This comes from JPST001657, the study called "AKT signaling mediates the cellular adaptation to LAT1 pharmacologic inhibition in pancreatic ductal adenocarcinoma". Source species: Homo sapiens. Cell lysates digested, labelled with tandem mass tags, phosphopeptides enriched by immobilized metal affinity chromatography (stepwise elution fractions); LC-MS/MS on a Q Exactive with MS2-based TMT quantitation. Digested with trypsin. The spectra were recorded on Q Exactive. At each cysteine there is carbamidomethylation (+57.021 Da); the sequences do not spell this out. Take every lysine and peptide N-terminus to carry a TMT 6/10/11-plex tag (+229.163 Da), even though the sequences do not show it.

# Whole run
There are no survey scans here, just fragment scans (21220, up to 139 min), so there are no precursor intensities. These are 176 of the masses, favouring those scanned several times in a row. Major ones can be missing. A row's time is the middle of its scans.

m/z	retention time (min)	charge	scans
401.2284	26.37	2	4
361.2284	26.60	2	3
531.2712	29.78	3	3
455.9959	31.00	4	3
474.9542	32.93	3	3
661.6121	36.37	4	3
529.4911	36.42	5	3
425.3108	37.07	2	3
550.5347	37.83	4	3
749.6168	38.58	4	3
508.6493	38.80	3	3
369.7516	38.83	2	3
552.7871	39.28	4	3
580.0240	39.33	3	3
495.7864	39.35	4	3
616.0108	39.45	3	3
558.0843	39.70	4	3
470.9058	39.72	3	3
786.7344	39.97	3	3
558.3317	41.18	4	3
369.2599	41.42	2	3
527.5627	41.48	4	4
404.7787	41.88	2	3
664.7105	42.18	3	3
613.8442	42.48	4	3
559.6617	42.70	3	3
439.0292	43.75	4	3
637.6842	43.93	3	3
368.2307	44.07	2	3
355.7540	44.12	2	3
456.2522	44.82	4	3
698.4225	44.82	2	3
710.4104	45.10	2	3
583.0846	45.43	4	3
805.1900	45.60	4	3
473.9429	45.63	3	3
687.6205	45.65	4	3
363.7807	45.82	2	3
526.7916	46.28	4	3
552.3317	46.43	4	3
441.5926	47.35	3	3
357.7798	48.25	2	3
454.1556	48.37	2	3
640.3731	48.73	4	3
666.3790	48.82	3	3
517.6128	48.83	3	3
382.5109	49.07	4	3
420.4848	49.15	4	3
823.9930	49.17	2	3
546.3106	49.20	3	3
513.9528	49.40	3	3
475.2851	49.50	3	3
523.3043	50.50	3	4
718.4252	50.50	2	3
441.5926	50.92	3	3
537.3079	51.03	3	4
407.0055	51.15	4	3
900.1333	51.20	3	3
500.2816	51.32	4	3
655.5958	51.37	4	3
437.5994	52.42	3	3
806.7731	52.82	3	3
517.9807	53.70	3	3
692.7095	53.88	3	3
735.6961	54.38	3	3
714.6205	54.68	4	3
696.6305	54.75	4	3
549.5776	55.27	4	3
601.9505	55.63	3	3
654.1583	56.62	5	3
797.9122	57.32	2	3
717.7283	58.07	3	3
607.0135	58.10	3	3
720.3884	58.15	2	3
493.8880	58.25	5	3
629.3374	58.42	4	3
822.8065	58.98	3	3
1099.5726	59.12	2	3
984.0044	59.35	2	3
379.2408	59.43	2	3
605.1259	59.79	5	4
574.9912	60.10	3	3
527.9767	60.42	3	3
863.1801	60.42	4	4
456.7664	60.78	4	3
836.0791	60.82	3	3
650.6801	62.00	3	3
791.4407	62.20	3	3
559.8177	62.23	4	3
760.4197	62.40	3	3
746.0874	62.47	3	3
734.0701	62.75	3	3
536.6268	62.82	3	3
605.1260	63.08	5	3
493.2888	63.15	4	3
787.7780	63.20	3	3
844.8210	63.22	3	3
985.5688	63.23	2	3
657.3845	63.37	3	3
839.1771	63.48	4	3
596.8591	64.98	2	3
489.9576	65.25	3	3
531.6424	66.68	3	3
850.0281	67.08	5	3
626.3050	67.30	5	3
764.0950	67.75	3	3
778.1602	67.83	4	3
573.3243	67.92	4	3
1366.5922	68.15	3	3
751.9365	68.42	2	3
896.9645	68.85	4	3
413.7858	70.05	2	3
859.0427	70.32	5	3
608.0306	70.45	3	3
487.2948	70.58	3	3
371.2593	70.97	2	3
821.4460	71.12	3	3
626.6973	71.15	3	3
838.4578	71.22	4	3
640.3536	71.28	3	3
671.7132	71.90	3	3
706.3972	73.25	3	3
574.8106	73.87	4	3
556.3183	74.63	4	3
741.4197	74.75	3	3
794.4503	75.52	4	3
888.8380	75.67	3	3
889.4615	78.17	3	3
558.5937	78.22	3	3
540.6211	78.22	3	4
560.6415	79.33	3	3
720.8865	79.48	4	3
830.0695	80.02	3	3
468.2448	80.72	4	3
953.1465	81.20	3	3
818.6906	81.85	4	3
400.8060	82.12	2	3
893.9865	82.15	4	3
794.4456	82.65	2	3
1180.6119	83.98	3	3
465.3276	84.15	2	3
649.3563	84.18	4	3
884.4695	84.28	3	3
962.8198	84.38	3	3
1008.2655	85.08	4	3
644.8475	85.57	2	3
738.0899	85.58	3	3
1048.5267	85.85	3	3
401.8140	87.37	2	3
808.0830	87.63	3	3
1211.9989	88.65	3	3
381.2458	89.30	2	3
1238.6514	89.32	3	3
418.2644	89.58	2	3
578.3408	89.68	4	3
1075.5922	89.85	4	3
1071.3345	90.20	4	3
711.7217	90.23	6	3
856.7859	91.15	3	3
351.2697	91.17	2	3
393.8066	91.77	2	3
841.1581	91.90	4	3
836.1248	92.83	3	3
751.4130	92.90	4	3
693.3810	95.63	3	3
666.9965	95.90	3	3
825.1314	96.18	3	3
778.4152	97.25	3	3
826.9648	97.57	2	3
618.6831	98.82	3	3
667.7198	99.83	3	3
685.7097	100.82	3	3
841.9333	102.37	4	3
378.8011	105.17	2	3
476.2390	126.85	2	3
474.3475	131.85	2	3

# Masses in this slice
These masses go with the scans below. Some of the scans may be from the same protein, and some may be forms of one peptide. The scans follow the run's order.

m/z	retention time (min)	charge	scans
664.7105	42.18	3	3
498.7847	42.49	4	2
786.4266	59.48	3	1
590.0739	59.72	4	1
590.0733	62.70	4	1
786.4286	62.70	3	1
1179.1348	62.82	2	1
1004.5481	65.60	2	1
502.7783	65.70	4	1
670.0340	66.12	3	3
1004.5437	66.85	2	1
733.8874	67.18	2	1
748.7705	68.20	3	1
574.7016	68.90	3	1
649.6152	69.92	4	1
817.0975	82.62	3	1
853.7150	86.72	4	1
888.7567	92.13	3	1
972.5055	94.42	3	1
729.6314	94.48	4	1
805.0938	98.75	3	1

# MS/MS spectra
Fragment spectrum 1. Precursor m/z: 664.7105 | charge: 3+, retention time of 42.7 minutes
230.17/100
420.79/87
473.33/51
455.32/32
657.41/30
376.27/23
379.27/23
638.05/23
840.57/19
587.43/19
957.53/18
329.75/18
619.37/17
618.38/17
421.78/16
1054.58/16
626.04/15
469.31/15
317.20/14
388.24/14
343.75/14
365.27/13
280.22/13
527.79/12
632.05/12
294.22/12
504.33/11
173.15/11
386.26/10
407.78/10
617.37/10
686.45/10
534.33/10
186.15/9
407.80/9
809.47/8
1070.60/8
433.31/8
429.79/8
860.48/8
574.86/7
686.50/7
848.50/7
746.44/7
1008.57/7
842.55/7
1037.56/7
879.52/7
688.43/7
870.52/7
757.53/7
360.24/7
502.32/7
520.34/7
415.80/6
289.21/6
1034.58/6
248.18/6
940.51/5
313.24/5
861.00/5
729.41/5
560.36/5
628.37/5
Fragment annotation:
- 376.27: y1
- 504.33: y2
- 618.38: y3
- 746.44: y4
- 860.48: y5
- 957.53: y6
- 1054.58: y7
- 527.79: y7²⁺
- 587.43: b1
- 294.22: b1²⁺
- 686.50: b2
- 343.75: b2²⁺
- 757.53: b3
- 379.27: b3²⁺
- 729.41: y4-NH3
- 940.51: y6-NH3
- 1037.56: y7-NH3
- 840.57: b4-H3PO4
- 420.79: b4-H3PO4²⁺
- 469.31: b5-H3PO4²⁺
- 574.86: b7-H3PO4²⁺
- 632.05: parent-H3PO4³⁺
- 230.17: tag ion
Best match: KVAT(ph)PPNQNQK (99%)
Source protein: Transmembrane protein 214 (TMEM214, Q6NUQ4)

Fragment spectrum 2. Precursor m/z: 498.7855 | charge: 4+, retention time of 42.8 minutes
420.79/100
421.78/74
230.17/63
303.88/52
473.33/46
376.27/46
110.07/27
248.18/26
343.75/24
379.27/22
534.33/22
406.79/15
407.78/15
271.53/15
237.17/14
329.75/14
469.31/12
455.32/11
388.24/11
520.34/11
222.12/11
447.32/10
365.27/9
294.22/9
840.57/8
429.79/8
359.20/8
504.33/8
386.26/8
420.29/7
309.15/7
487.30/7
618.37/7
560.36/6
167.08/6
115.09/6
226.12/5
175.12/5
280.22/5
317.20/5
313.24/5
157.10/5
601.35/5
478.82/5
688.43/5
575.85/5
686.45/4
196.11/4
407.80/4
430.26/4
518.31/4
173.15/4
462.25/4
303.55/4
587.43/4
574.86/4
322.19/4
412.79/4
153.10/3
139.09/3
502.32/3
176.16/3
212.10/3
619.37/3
Same neutral mass as scan 1, in a different charge state and at about the same time. Shared peaks include that scan's b1, b1²⁺, b2²⁺, b3²⁺, y1, y2 and y3.
Fragment annotation:
- 376.27: y1
- 504.33: y2
- 618.37: y3
- 587.43: b1
- 294.22: b1²⁺
- 343.75: b2²⁺
- 379.27: b3²⁺
- 518.31: b5²⁺
- 487.30: y2-NH3
- 601.35: y3-NH3
- 840.57: b4-H3PO4
- 420.79: b4-H3PO4²⁺
- 469.31: b5-H3PO4²⁺
- 574.86: b7-H3PO4²⁺
- 309.15: internal PPN
- 230.17: tag ion
Best match: KVAT(ph)PPNQNQK (99%)
Source protein: Transmembrane protein 214 (TMEM214, Q6NUQ4)

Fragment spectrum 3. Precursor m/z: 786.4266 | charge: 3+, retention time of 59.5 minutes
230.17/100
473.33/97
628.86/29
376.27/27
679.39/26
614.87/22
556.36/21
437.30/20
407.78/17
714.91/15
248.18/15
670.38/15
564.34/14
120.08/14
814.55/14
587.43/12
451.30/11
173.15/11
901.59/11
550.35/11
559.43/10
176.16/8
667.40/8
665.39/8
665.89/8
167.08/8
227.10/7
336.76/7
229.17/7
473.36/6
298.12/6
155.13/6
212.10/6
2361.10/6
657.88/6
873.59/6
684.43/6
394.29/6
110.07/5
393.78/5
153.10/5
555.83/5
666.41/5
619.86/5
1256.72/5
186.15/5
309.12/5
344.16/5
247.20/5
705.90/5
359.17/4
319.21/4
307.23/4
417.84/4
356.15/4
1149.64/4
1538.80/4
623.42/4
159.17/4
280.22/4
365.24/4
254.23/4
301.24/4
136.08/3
Fragment annotation:
- 376.27: y1
- 473.33: y2
- 587.43: b1
- 814.55: b3
- 407.78: b3²⁺
- 901.59: b4
- 451.30: b4²⁺
- 564.34: b6²⁺
- 1256.72: b7
- 628.86: b7²⁺
- 679.39: b8²⁺
- 714.91: b9²⁺
- 556.36: y3-H3PO4
- 684.43: y4-H3PO4
- 555.83: b6-NH3²⁺
- 619.86: b7-H2O²⁺
- 670.38: b8-H2O²⁺
- 705.90: b9-H2O²⁺
- 559.43: a1
- 873.59: a4
- 227.10: internal PE
- 356.15: internal PEE
- 120.08: immonium F
- 230.17: tag ion
Best match: KLNSPEETAFQT(ph)PK (99%)
Source protein: Nucleoporin NDC1 (NDC1, Q9BTX1)

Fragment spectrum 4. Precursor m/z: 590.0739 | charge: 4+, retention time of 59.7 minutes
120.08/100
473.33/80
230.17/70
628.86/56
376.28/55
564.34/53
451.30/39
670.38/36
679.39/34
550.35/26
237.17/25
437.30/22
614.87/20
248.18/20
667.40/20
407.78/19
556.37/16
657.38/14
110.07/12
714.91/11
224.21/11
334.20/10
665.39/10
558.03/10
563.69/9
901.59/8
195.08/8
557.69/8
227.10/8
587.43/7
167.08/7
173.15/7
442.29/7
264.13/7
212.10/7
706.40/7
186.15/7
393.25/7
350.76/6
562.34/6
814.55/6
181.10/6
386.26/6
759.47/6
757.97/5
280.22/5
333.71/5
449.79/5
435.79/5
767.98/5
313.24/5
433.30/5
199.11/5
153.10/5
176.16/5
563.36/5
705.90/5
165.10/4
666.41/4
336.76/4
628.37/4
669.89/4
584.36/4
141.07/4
The same neutral mass as scan 3, at another charge and at about the same time. The peaks in common include scan 3's b4, b4²⁺, b6²⁺, b7²⁺, b8²⁺, b9²⁺, y1 and y2.
Fragment annotation:
- 376.28: y1
- 473.33: y2
- 237.17: y2²⁺
- 587.43: b1
- 350.76: b2²⁺
- 814.55: b3
- 407.78: b3²⁺
- 901.59: b4
- 451.30: b4²⁺
- 564.34: b6²⁺
- 628.86: b7²⁺
- 679.39: b8²⁺
- 714.91: b9²⁺
- 556.37: y3-H3PO4
- 442.29: b4-H2O²⁺
- 670.38: b8-H2O²⁺
- 705.90: b9-H2O²⁺
- 199.11: internal PE-CO
- 227.10: internal PE
- 120.08: immonium F
- 230.17: tag ion
- 706.40: b9-H2O²⁺ iso1
Best match: KLNSPEETAFQT(ph)PK (99%)
Source protein: Nucleoporin NDC1 (NDC1, Q9BTX1)

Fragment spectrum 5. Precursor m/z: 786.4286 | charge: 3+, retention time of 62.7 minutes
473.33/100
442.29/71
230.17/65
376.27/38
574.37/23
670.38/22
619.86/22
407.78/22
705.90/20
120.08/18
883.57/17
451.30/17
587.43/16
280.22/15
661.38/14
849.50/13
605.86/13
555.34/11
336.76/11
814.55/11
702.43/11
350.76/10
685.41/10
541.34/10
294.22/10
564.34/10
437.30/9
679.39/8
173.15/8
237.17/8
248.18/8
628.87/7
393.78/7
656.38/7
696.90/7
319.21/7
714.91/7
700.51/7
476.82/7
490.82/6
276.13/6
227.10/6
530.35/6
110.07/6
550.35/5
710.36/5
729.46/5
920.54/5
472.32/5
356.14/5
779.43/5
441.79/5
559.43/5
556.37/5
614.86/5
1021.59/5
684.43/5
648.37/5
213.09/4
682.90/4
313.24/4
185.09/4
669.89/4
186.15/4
Same neutral mass as scan 4, at another charge, but 3 min later. A modification may sit on another residue here, which would move the fragments between the two sites. The peaks in common include scan 4's b1, b2²⁺, b3, b3²⁺, y1, y2 and y2²⁺.
Fragment annotation:
- 376.27: y1
- 473.33: y2
- 237.17: y2²⁺
- 574.37: y3
- 702.43: y4
- 849.50: y5
- 920.54: y6
- 1021.59: y7
- 587.43: b1
- 294.22: b1²⁺
- 700.51: b2
- 350.76: b2²⁺
- 814.55: b3
- 407.78: b3²⁺
- 556.37: y3-H2O
- 684.43: y4-H2O
- 685.41: y4-NH3
- 883.57: b4-H3PO4
- 442.29: b4-H3PO4²⁺
- 490.82: b5-H3PO4²⁺
- 555.34: b6-H3PO4²⁺
- 619.86: b7-H3PO4²⁺
- 670.38: b8-H3PO4²⁺
- 710.36: b8-H2O²⁺
- 705.90: b9-H3PO4²⁺
- 779.43: b10-H3PO4²⁺
- 559.43: a1
- 227.10: internal PE
- 276.13: internal FQ
- 356.14: internal PEE
- 120.08: immonium F
- 230.17: tag ion
Best match: KLNS(ph)PEETAFQTPK (99%)
Source protein: Nucleoporin NDC1 (NDC1, Q9BTX1)

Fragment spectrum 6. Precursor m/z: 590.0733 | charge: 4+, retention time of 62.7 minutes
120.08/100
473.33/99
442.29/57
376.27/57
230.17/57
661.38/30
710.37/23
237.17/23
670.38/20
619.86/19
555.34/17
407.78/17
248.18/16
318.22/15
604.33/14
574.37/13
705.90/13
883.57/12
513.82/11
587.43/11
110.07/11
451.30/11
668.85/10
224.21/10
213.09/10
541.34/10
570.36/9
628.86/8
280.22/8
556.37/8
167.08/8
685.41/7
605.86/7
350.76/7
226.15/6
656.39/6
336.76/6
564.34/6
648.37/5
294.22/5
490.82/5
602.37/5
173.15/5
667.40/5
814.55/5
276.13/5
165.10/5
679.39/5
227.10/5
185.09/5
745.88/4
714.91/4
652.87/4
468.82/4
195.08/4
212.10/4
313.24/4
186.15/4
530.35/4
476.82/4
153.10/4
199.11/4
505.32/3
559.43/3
The same neutral mass as scan 5, at another charge and at about the same time. The peaks in common include scan 5's b1²⁺, b2²⁺, b3, b3²⁺, y1, y2, y2²⁺ and y3.
Fragment annotation:
- 376.27: y1
- 473.33: y2
- 237.17: y2²⁺
- 574.37: y3
- 587.43: b1
- 294.22: b1²⁺
- 350.76: b2²⁺
- 814.55: b3
- 407.78: b3²⁺
- 604.33: b6²⁺
- 668.85: b7²⁺
- 556.37: y3-H2O
- 685.41: y4-NH3
- 883.57: b4-H3PO4
- 442.29: b4-H3PO4²⁺
- 490.82: b5-H3PO4²⁺
- 555.34: b6-H3PO4²⁺
- 619.86: b7-H3PO4²⁺
- 670.38: b8-H3PO4²⁺
- 710.37: b8-H2O²⁺
- 705.90: b9-H3PO4²⁺
- 745.88: b9-H2O²⁺
- 559.43: a1
- 199.11: internal TP
- 227.10: internal PE
- 276.13: internal FQ
- 120.08: immonium F
- 230.17: tag ion
Best match: KLNS(ph)PEETAFQTPK (99%)
Source protein: Nucleoporin NDC1 (NDC1, Q9BTX1)

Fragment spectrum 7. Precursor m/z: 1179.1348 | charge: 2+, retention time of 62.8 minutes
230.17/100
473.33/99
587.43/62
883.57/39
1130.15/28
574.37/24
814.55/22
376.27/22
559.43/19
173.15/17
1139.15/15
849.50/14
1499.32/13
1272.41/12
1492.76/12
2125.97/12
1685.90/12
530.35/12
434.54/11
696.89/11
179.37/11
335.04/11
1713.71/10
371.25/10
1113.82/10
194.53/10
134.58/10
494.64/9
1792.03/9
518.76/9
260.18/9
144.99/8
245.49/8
Same neutral mass as scan 3, in a different charge state, but 3 min later. A modification may sit on another residue here, which would move the fragments between the two sites. Recurring here: that scan's b1, b3, y1 and y2.
Fragment annotation:
- 376.27: y1
- 473.33: y2
- 574.37: y3
- 849.50: y5
- 587.43: b1
- 814.55: b3
- 883.57: b4-H3PO4
- 559.43: a1
- 1130.15: parent-H3PO4²⁺
- 230.17: tag ion
Best match: KLNS(ph)PEETAFQTPK (85%); or KLNSPEET(ph)AFQTPK (10%)
Source protein: Nucleoporin NDC1 (NDC1, Q9BTX1)

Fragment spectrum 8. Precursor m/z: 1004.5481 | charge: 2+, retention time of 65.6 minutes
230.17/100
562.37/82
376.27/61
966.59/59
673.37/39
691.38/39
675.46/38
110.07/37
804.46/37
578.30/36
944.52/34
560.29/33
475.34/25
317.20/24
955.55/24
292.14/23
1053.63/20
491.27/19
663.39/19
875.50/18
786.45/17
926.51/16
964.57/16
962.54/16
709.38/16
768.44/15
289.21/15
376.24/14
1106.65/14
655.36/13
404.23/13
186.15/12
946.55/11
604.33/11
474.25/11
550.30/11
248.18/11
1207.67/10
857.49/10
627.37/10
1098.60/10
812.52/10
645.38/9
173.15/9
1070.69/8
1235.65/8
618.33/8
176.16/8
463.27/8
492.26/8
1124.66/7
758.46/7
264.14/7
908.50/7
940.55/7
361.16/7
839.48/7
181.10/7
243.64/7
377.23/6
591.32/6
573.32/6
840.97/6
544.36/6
Fragment annotation:
- 376.27: y1
- 475.34: y2
- 562.37: y3
- 675.46: y4
- 812.52: y5
- 966.59: y7
- 317.20: b1
- 404.23: b2
- 491.27: b3
- 578.30: b4
- 691.38: b5
- 804.46: b6
- 875.50: b7
- 544.36: y3-H2O
- 1106.65: y9-H3PO4
- 560.29: b4-H2O
- 673.37: b5-H2O
- 786.45: b6-H2O
- 857.49: b7-H2O
- 944.52: b8-H3PO4
- 1098.60: b10-H3PO4
- 1235.65: b11-H3PO4
- 618.33: b11-H3PO4²⁺
- 289.21: a1
- 376.24: a2
- 463.27: a3
- 550.30: a4
- 663.39: a5
- 955.55: parent-H3PO4²⁺
- 292.14: internal PGH
- 492.26: internal PGHIS
- 591.32: internal PGHISV
- 110.07: immonium H
- 230.17: tag ion
Best match: SSSSLLAS(ph)PGHISVK (99%)
Source protein: Extended synaptotagmin-2 (ESYT2, A0FGR8)

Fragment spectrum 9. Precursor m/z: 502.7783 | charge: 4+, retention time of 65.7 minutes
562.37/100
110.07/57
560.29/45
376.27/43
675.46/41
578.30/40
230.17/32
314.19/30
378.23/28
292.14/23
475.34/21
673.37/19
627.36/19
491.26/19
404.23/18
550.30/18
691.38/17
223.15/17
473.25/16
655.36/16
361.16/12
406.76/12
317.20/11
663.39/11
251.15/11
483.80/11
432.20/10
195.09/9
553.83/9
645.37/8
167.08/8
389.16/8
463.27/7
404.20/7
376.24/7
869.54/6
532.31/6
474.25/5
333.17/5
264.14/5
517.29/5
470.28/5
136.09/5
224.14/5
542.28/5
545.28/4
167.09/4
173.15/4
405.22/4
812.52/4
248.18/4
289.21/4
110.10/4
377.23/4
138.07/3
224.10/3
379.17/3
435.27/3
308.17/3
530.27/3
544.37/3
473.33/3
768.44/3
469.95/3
Same neutral mass as scan 8, in a different charge state and at about the same time. Recurring here: scan 8's b3, b4, b5, y1, y2, y3, y4 and y5.
Fragment annotation:
- 376.27: y1
- 475.34: y2
- 562.37: y3
- 675.46: y4
- 812.52: y5
- 406.76: y5²⁺
- 869.54: y6
- 435.27: y6²⁺
- 483.80: y7²⁺
- 317.20: b1
- 404.23: b2
- 491.26: b3
- 578.30: b4
- 691.38: b5
- 544.37: y3-H2O
- 553.83: y9-H3PO4²⁺
- 473.25: b3-H2O
- 560.29: b4-H2O
- 673.37: b5-H2O
- 289.21: a1
- 376.24: a2
- 463.27: a3
- 550.30: a4
- 663.39: a5
- 167.09: internal GH-CO
- 195.09: internal GH
- 223.15: internal HI-CO
- 251.15: internal HI
- 292.14: internal PGH
- 308.17: internal GHI
- 405.22: internal PGHI
- 110.07: immonium H
- 230.17: tag ion
Best match: SSSSLLAS(ph)PGHISVK (99%)
Source protein: Extended synaptotagmin-2 (ESYT2, A0FGR8)

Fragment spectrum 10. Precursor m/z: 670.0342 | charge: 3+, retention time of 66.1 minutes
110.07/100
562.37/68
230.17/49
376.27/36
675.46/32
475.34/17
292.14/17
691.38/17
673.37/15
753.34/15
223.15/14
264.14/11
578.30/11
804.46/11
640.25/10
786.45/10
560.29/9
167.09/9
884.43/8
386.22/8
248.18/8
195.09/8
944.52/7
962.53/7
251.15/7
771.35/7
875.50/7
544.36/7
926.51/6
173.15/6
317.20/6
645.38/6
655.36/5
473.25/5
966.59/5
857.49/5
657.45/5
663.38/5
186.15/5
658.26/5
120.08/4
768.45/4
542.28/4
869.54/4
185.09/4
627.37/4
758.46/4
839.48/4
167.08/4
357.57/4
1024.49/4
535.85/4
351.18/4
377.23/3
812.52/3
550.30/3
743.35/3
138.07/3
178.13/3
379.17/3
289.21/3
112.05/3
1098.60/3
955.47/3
Same neutral mass as scan 8, in a different charge state. A modification may sit on another residue here, which would move the fragments between the two sites. The peaks in common include scan 8's b1, y1, y2, y3, y4, y5 and y7.
Fragment annotation:
- 376.27: y1
- 475.34: y2
- 562.37: y3
- 675.46: y4
- 812.52: y5
- 869.54: y6
- 966.59: y7
- 317.20: b1
- 658.26: b4
- 771.35: b5
- 884.43: b6
- 955.47: b7
- 544.36: y3-H2O
- 657.45: y4-H2O
- 386.22: b2-H3PO4
- 473.25: b3-H3PO4
- 560.29: b4-H3PO4
- 640.25: b4-H2O
- 673.37: b5-H3PO4
- 753.34: b5-H2O
- 786.45: b6-H3PO4
- 857.49: b7-H3PO4
- 944.52: b8-H3PO4
- 1024.49: b8-H2O
- 1098.60: b10-H3PO4
- 289.21: a1
- 743.35: a5
- 167.08: internal SP-H2O
- 167.09: internal GH-CO
- 185.09: internal SP
- 195.09: internal GH
- 223.15: internal HI-CO
- 251.15: internal HI
- 292.14: internal PGH
- 379.17: internal SPGH
- 110.07: immonium H
- 230.17: tag ion
Best match: SS(ph)SSLLASPGHISVK (80%); or SSS(ph)SLLASPGHISVK (15%)
Source protein: Extended synaptotagmin-2 (ESYT2, A0FGR8)

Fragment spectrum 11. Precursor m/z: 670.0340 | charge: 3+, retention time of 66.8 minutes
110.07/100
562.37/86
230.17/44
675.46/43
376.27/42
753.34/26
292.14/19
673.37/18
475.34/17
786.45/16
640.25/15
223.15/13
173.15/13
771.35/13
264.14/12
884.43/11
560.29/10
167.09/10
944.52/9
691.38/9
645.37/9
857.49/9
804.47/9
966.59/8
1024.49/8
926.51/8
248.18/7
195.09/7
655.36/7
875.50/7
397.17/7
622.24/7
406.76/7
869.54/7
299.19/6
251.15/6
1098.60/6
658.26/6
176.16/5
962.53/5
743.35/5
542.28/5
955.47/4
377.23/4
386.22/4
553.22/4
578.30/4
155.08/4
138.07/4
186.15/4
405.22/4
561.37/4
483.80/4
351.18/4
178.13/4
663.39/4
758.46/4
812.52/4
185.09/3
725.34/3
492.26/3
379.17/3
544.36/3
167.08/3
The same neutral mass as scan 8, at another charge. A modification may sit on another residue here, which would move the fragments between the two sites. Recurring here: scan 8's y1, y2, y3, y4, y5 and y7.
Fragment annotation:
- 376.27: y1
- 475.34: y2
- 562.37: y3
- 675.46: y4
- 812.52: y5
- 406.76: y5²⁺
- 869.54: y6
- 966.59: y7
- 483.80: y7²⁺
- 397.17: b1
- 658.26: b4
- 771.35: b5
- 884.43: b6
- 955.47: b7
- 544.36: y3-H2O
- 386.22: b2-H3PO4
- 553.22: b3-H2O
- 560.29: b4-H3PO4
- 640.25: b4-H2O
- 673.37: b5-H3PO4
- 753.34: b5-H2O
- 786.45: b6-H3PO4
- 857.49: b7-H3PO4
- 944.52: b8-H3PO4
- 1024.49: b8-H2O
- 1098.60: b10-H3PO4
- 743.35: a5
- 155.08: internal PG
- 167.08: internal SP-H2O
- 167.09: internal GH-CO
- 185.09: internal SP
- 195.09: internal GH
- 223.15: internal HI-CO
- 251.15: internal HI
- 292.14: internal PGH
- 379.17: internal SPGH
- 405.22: internal PGHI
- 492.26: internal PGHIS
- 110.07: immonium H
- 230.17: tag ion
Best match: S(ph)SSSLLASPGHISVK (95%)
Source protein: Extended synaptotagmin-2 (ESYT2, A0FGR8)

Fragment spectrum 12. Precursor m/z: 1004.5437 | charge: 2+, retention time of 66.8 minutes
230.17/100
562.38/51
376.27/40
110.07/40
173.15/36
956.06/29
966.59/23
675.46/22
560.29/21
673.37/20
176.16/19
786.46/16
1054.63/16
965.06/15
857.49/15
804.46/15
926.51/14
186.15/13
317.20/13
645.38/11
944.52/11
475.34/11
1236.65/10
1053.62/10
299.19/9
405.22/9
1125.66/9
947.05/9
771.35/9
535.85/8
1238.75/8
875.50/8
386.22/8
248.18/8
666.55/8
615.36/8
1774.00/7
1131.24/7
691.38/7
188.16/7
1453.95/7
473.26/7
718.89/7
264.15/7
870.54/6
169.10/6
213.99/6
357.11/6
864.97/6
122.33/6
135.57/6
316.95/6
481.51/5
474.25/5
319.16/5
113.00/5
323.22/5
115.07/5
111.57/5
Fragment annotation:
- 376.27: y1
- 475.34: y2
- 562.38: y3
- 675.46: y4
- 966.59: y7
- 317.20: b1
- 691.38: b5
- 804.46: b6
- 875.50: b7
- 386.22: b2-H2O
- 473.26: b3-H2O
- 560.29: b4-H2O
- 673.37: b5-H2O
- 786.46: b6-H2O
- 857.49: b7-H2O
- 944.52: b8-H3PO4
- 405.22: internal PGHI
- 110.07: immonium H
- 230.17: tag ion
Best match: SSSSLLAS(ph)PGHISVK (35%); or SSSS(ph)LLASPGHISVK (20%); or SS(ph)SSLLASPGHISVK (20%); or SSS(ph)SLLASPGHISVK (20%)
Source protein: Extended synaptotagmin-2 (ESYT2, A0FGR8)

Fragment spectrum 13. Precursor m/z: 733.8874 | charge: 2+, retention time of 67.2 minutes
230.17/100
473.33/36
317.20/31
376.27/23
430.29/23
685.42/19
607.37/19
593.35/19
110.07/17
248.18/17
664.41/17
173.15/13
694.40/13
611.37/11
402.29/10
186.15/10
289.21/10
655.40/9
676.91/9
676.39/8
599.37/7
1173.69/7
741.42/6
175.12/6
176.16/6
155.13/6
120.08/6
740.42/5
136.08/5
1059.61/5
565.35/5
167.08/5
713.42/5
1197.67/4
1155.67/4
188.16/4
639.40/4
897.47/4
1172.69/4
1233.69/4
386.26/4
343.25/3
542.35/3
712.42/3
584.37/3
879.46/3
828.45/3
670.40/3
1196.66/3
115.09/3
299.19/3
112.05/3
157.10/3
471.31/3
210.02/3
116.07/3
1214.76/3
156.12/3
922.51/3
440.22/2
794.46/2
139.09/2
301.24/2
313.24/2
Fragment annotation:
- 376.27: y1
- 473.33: y2
- 317.20: b1
- 430.29: b2
- 593.35: b3
- 740.42: b4
- 542.35: y3-H3PO4
- 289.21: a1
- 402.29: a2
- 565.35: a3
- 712.42: a4
- 120.08: immonium F
- 136.08: immonium Y
- 230.17: tag ion
Best match: SIYFSS(ph)PK (85%); or SIYFS(ph)SPK (10%)
Source protein: DNA-3-methyladenine glycosylase (MPG, P29372)

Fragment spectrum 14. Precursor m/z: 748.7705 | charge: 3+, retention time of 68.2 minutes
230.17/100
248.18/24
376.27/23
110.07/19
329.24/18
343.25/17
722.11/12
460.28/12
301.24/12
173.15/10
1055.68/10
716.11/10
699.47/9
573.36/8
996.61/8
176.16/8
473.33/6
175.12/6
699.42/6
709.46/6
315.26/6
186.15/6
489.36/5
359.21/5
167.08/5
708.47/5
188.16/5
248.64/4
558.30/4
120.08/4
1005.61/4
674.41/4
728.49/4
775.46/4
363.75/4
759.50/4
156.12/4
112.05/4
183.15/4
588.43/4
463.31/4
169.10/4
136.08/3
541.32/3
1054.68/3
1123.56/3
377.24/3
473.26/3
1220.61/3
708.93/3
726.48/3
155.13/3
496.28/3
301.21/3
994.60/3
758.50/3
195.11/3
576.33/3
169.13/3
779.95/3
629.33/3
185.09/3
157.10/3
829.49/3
Fragment annotation:
- 376.27: y1
- 489.36: y2
- 588.43: y3
- 329.24: b1
- 460.28: b2
- 573.36: b3
- 674.41: b4
- 775.46: b5
- 728.49: y5-H3PO4
- 779.95: b12-H3PO4²⁺
- 829.49: b13-H3PO4²⁺
- 301.24: a1
- 716.11: parent-H3PO4³⁺
- 230.17: tag ion
Best match: VMLTTAGGTKGT(ph)VIK (80%); or VMLTTAGGT(ph)KGTVIK (20%)
Source protein: Unconventional myosin-VI (MYO6, Q9UM54)

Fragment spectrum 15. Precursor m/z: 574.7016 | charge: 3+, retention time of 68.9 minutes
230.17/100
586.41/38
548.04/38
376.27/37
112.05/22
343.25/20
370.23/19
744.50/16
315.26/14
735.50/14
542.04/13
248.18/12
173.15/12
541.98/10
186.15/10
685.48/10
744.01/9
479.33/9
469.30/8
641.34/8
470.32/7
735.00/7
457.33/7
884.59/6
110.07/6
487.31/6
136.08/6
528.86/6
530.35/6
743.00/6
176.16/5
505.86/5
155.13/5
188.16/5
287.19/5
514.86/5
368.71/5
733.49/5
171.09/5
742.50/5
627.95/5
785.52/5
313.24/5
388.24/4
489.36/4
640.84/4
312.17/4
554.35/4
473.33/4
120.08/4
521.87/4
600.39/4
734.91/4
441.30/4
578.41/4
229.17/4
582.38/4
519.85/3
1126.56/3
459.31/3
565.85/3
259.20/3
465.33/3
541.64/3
Fragment annotation:
- 376.27: y1
- 489.36: y2
- 586.41: y3
- 685.48: y4
- 521.87: y5²⁺
- 578.41: y6²⁺
- 627.95: y7²⁺
- 287.19: b1
- 370.23: b2-H3PO4
- 469.30: b3-H3PO4
- 582.38: b4-H3PO4
- 470.32: b5-H3PO4²⁺
- 519.85: b6-H3PO4²⁺
- 259.20: a1
- 542.04: parent-H3PO4³⁺
- 230.17: tag ion
Best match: GT(ph)VIKVPLK (99%)
Source protein: Unconventional myosin-VI (MYO6, Q9UM54)

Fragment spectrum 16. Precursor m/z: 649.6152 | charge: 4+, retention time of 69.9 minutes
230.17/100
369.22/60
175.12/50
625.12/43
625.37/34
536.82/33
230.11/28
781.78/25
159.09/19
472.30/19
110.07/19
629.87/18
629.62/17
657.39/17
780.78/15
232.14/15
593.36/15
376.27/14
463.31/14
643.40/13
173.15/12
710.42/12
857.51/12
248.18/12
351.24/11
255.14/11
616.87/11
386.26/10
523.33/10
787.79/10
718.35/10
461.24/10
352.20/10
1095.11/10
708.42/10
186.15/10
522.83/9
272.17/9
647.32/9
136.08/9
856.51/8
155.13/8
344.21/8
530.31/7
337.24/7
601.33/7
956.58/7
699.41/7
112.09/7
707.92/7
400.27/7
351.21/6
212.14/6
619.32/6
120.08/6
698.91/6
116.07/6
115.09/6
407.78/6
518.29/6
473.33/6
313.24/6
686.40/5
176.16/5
Fragment annotation:
- 175.12: y1
- 272.17: y2
- 369.22: y3
- 344.21: b1
- 351.24: b2²⁺
- 407.78: b3²⁺
- 472.30: b4²⁺
- 536.82: b5²⁺
- 593.36: b6²⁺
- 657.39: b7²⁺
- 707.92: b8²⁺
- 255.14: y2-NH3
- 351.21: y3-H2O
- 352.20: y3-NH3
- 698.91: b8-H2O²⁺
- 112.09: immonium R-NH3
- 230.17: tag ion
- 699.41: b8-H2O²⁺ iso1
- 708.42: b8²⁺ iso1
Best match: NKLEELQTLCKT(ph)PPR via the M+1 peak (85%); or NKLEELQT(ph)LCKTPPR via the M+1 peak (15%)
Source protein: Centrosomal protein of 152 kDa (CEP152, O94986)

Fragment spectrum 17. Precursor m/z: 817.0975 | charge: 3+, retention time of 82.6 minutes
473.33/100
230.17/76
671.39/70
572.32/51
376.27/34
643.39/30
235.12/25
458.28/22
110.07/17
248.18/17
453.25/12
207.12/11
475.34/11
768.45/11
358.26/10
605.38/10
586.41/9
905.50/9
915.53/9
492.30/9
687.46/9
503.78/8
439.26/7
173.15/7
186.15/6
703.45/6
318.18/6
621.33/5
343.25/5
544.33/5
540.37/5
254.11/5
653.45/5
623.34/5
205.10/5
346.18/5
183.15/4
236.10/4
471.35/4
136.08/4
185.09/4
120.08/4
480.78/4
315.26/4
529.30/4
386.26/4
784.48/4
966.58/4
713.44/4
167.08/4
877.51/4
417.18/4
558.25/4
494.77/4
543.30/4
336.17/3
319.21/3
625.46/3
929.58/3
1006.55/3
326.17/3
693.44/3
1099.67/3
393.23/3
Fragment annotation:
- 376.27: y1
- 473.33: y2
- 586.41: y3
- 687.46: y4
- 929.58: y6
- 343.25: b1
- 458.28: b2
- 572.32: b3
- 671.39: b4
- 768.45: b5
- 905.50: b6
- 453.25: b6²⁺
- 1006.55: b7
- 503.78: b7²⁺
- 358.26: y1-H2O
- 494.77: b7-H2O²⁺
- 543.30: b8-H2O²⁺
- 315.26: a1
- 544.33: a3
- 643.39: a4
- 877.51: a6
- 167.08: internal PS-H2O
- 185.09: internal PS
- 207.12: internal PH-CO
- 235.12: internal PH
- 336.17: internal PHT
- 110.07: immonium H
- 136.08: immonium Y
- 230.17: tag ion
Best match: LDNVPHTPSSY(ph)IETLPK (40%); or LDNVPHT(ph)PSSYIETLPK (40%); or LDNVPHTPSS(ph)YIETLPK (10%); or LDNVPHTPS(ph)SYIETLPK (10%)
Source protein: Nucleosome assembly protein 1-like 4 (NAP1L4, Q99733)

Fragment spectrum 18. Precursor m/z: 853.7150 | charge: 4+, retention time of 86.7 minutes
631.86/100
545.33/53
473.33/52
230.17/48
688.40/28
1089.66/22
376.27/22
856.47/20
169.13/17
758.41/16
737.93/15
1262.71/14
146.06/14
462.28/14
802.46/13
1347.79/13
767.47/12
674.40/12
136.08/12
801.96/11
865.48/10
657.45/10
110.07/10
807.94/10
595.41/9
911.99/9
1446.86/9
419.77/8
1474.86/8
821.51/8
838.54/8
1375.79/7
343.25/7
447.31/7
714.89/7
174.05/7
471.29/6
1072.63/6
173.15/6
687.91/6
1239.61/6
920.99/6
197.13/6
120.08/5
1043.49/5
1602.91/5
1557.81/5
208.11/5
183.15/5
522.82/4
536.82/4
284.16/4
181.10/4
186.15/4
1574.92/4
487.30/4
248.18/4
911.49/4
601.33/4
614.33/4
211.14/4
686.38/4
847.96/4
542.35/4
Fragment annotation: none
Best match: not identified

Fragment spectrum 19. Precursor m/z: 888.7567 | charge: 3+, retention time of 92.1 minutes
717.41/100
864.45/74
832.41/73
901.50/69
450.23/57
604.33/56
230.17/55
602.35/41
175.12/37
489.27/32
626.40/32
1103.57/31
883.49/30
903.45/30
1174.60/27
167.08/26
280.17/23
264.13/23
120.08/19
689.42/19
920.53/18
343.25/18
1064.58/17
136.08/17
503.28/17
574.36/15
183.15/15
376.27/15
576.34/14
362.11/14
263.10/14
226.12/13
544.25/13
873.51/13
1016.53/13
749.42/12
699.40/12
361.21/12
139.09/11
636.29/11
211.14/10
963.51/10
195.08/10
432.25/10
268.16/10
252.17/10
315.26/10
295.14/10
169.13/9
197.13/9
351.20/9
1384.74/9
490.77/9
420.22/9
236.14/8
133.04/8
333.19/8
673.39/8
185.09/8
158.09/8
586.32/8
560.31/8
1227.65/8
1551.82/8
Fragment annotation:
- 175.12: y1
- 626.40: y5
- 361.21: b1
- 432.25: b2
- 489.27: b3
- 602.35: b4
- 749.42: b5
- 864.45: b6
- 963.51: b7
- 158.09: y1-NH3
- 903.45: y7-H2O
- 920.53: y8-H3PO4
- 1064.58: y10-H3PO4
- 1227.65: y11-H3PO4
- 574.36: a4
- 120.08: immonium F
- 133.04: immonium C(cam)
- 136.08: immonium Y
- 230.17: tag ion
Best match: MAGIFDVNTCYGSPQS(ph)PQLIR via the M+1 peak (95%)
Source protein: Nucleoporin NDC1 (NDC1, Q9BTX1)

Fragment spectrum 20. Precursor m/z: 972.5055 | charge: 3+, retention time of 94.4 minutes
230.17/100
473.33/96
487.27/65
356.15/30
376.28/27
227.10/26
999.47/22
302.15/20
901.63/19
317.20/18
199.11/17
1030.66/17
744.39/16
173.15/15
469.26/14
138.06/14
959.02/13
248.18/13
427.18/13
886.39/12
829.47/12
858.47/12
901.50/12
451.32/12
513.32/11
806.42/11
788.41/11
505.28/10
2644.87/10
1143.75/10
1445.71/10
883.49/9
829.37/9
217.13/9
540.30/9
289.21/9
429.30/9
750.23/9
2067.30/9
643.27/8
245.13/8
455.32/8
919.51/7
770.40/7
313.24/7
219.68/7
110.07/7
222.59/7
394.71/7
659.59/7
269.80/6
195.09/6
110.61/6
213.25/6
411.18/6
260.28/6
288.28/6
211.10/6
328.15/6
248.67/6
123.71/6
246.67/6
Fragment annotation:
- 376.28: y1
- 473.33: y2
- 901.63: y4
- 451.32: y4²⁺
- 1030.66: y5
- 1143.75: y6
- 959.02: y13²⁺
- 317.20: b1
- 829.37: b5
- 886.39: b6
- 999.47: b7
- 455.32: y2-H2O
- 487.27: b3-H3PO4
- 788.41: b6-H3PO4
- 901.50: b7-H3PO4
- 289.21: a1
- 302.15: internal PFG
- 356.15: internal PEE
- 427.18: internal PEEA
- 230.17: tag ion
Best match: STS(ph)PFGIPEEASEMLEAKPK (90%); or ST(ph)SPFGIPEEASEMLEAKPK (10%)
Source protein: G-protein coupled receptor-associated sorting protein 2 (GPRASP2, Q96D09)

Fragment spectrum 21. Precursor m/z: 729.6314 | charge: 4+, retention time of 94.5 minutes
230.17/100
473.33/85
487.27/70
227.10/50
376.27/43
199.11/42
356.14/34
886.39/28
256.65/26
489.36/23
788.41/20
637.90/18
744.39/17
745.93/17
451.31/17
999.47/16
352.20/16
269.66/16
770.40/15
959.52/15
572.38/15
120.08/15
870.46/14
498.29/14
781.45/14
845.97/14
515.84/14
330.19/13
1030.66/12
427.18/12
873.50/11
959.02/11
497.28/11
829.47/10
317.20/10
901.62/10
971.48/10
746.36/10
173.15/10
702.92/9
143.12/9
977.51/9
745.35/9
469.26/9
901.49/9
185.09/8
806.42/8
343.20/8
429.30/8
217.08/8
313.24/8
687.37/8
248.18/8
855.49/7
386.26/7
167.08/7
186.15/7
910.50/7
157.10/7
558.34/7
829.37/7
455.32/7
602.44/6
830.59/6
The same neutral mass as scan 20, in a different charge state and at about the same time. Shared peaks include scan 20's b6, b7, y1, y2, y4, y4²⁺, y5 and y13²⁺.
Fragment annotation:
- 376.27: y1
- 473.33: y2
- 830.59: y3
- 901.62: y4
- 451.31: y4²⁺
- 1030.66: y5
- 515.84: y5²⁺
- 572.38: y6²⁺
- 637.90: y7²⁺
- 745.93: y9²⁺
- 781.45: y10²⁺
- 845.97: y11²⁺
- 910.50: y12²⁺
- 959.02: y13²⁺
- 317.20: b1
- 829.37: b5
- 886.39: b6
- 999.47: b7
- 455.32: y2-H2O
- 487.27: b3-H3PO4
- 788.41: b6-H3PO4
- 901.49: b7-H3PO4
- 971.48: a7
- 199.11: internal PE-CO
- 217.08: internal SE
- 227.10: internal PE
- 356.14: internal PEE
- 427.18: internal PEEA
- 429.30: internal AK
- 558.34: internal EAK
- 120.08: immonium F
- 230.17: tag ion
- 959.52: y13²⁺ iso1
Best match: STS(ph)PFGIPEEASEMLEAKPK (80%); or ST(ph)SPFGIPEEASEMLEAKPK (15%)
Source protein: G-protein coupled receptor-associated sorting protein 2 (GPRASP2, Q96D09)

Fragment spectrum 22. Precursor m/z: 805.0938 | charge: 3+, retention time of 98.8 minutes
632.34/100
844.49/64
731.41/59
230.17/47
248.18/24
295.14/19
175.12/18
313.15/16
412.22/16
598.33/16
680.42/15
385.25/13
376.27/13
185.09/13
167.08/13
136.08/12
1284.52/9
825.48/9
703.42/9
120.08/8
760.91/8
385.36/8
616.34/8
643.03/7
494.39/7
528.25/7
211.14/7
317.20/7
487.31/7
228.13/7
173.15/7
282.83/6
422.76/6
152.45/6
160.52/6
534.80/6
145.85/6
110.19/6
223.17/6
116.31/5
Fragment annotation:
- 175.12: y1
- 385.25: y3
- 616.34: y6
- 317.20: b1
- 632.34: b4
- 731.41: b5
- 844.49: b6
- 228.13: y4-NH3²⁺
- 598.33: y6-H2O
- 703.42: a5
- 167.08: internal PS-H2O
- 185.09: internal PS
- 211.14: internal LP
- 295.14: internal PSQ-H2O
- 313.15: internal PSQ
- 412.22: internal PSQV
- 136.08: immonium Y
- 230.17: tag ion
Best match: SSLDVLPSQVY(ph)SLVGSSPLR (25%); or SSLDVLPSQVYS(ph)LVGSSPLR (25%); or SSLDVLPSQVYSLVGSS(ph)PLR (25%); or SSLDVLPS(ph)QVYSLVGSSPLR (10%)
Source protein: Homeodomain-interacting protein kinase 1 (HIPK1, Q86Z02)

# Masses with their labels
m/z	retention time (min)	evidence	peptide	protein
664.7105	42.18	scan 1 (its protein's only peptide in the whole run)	KVAT(ph)PPNQNQK	TMEM214 (rests on one peptide)
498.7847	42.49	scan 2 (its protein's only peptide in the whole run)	KVAT(ph)PPNQNQK	TMEM214 (rests on one peptide)
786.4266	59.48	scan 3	KLNSPEETAFQT(ph)PK	NDC1
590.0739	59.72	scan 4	KLNSPEETAFQT(ph)PK	NDC1
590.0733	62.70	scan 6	KLNS(ph)PEETAFQTPK	NDC1
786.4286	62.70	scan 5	KLNS(ph)PEETAFQTPK	NDC1
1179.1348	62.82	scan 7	KLNS(ph)PEETAFQTPK (site uncertain)	NDC1
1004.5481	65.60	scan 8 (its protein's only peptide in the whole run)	SSSSLLAS(ph)PGHISVK	ESYT2 (rests on one peptide)
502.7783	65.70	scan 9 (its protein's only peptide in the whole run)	SSSSLLAS(ph)PGHISVK	ESYT2 (rests on one peptide)
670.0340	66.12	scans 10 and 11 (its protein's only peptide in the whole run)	S(ph)SSSLLASPGHISVK	ESYT2 (rests on one peptide)
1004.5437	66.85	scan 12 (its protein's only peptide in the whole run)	SSSSLLAS(ph)PGHISVK (site uncertain)	ESYT2 (rests on one peptide)
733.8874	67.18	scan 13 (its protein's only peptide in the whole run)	SIYFSS(ph)PK (site uncertain)	MPG (rests on one peptide)
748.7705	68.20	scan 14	VMLTTAGGTKGT(ph)VIK (site uncertain)	MYO6
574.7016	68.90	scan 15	GT(ph)VIKVPLK	MYO6
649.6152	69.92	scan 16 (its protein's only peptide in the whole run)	NKLEELQTLCKT(ph)PPR via the M+1 peak (site uncertain)	CEP152 (rests on one peptide)
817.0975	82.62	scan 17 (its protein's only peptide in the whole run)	LDNVPHTPSSY(ph)IETLPK (site uncertain)	NAP1L4 (rests on one peptide)
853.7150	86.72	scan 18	unlabelled	-
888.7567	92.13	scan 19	MAGIFDVNTCYGSPQS(ph)PQLIR via the M+1 peak	NDC1
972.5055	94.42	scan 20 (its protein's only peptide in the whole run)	STS(ph)PFGIPEEASEMLEAKPK (site uncertain)	GPRASP2 (rests on one peptide)
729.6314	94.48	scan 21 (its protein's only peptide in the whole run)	STS(ph)PFGIPEEASEMLEAKPK (site uncertain)	GPRASP2 (rests on one peptide)
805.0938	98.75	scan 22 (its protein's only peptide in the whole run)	SSLDVLPSQVY(ph)SLVGSSPLR (site uncertain)	HIPK1 (rests on one peptide)

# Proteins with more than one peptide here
- Scans 3, 4, 5, 6, 7 and 19: 2 peptides of Nucleoporin NDC1 (NDC1, Q9BTX1). These scans cover residues 403-416 and 459-479 of its 674 residues.
- Scans 14 and 15: 2 peptides of Unconventional myosin-VI (MYO6, Q9UM54). These scans cover residues 394-412 of its 1294 residues.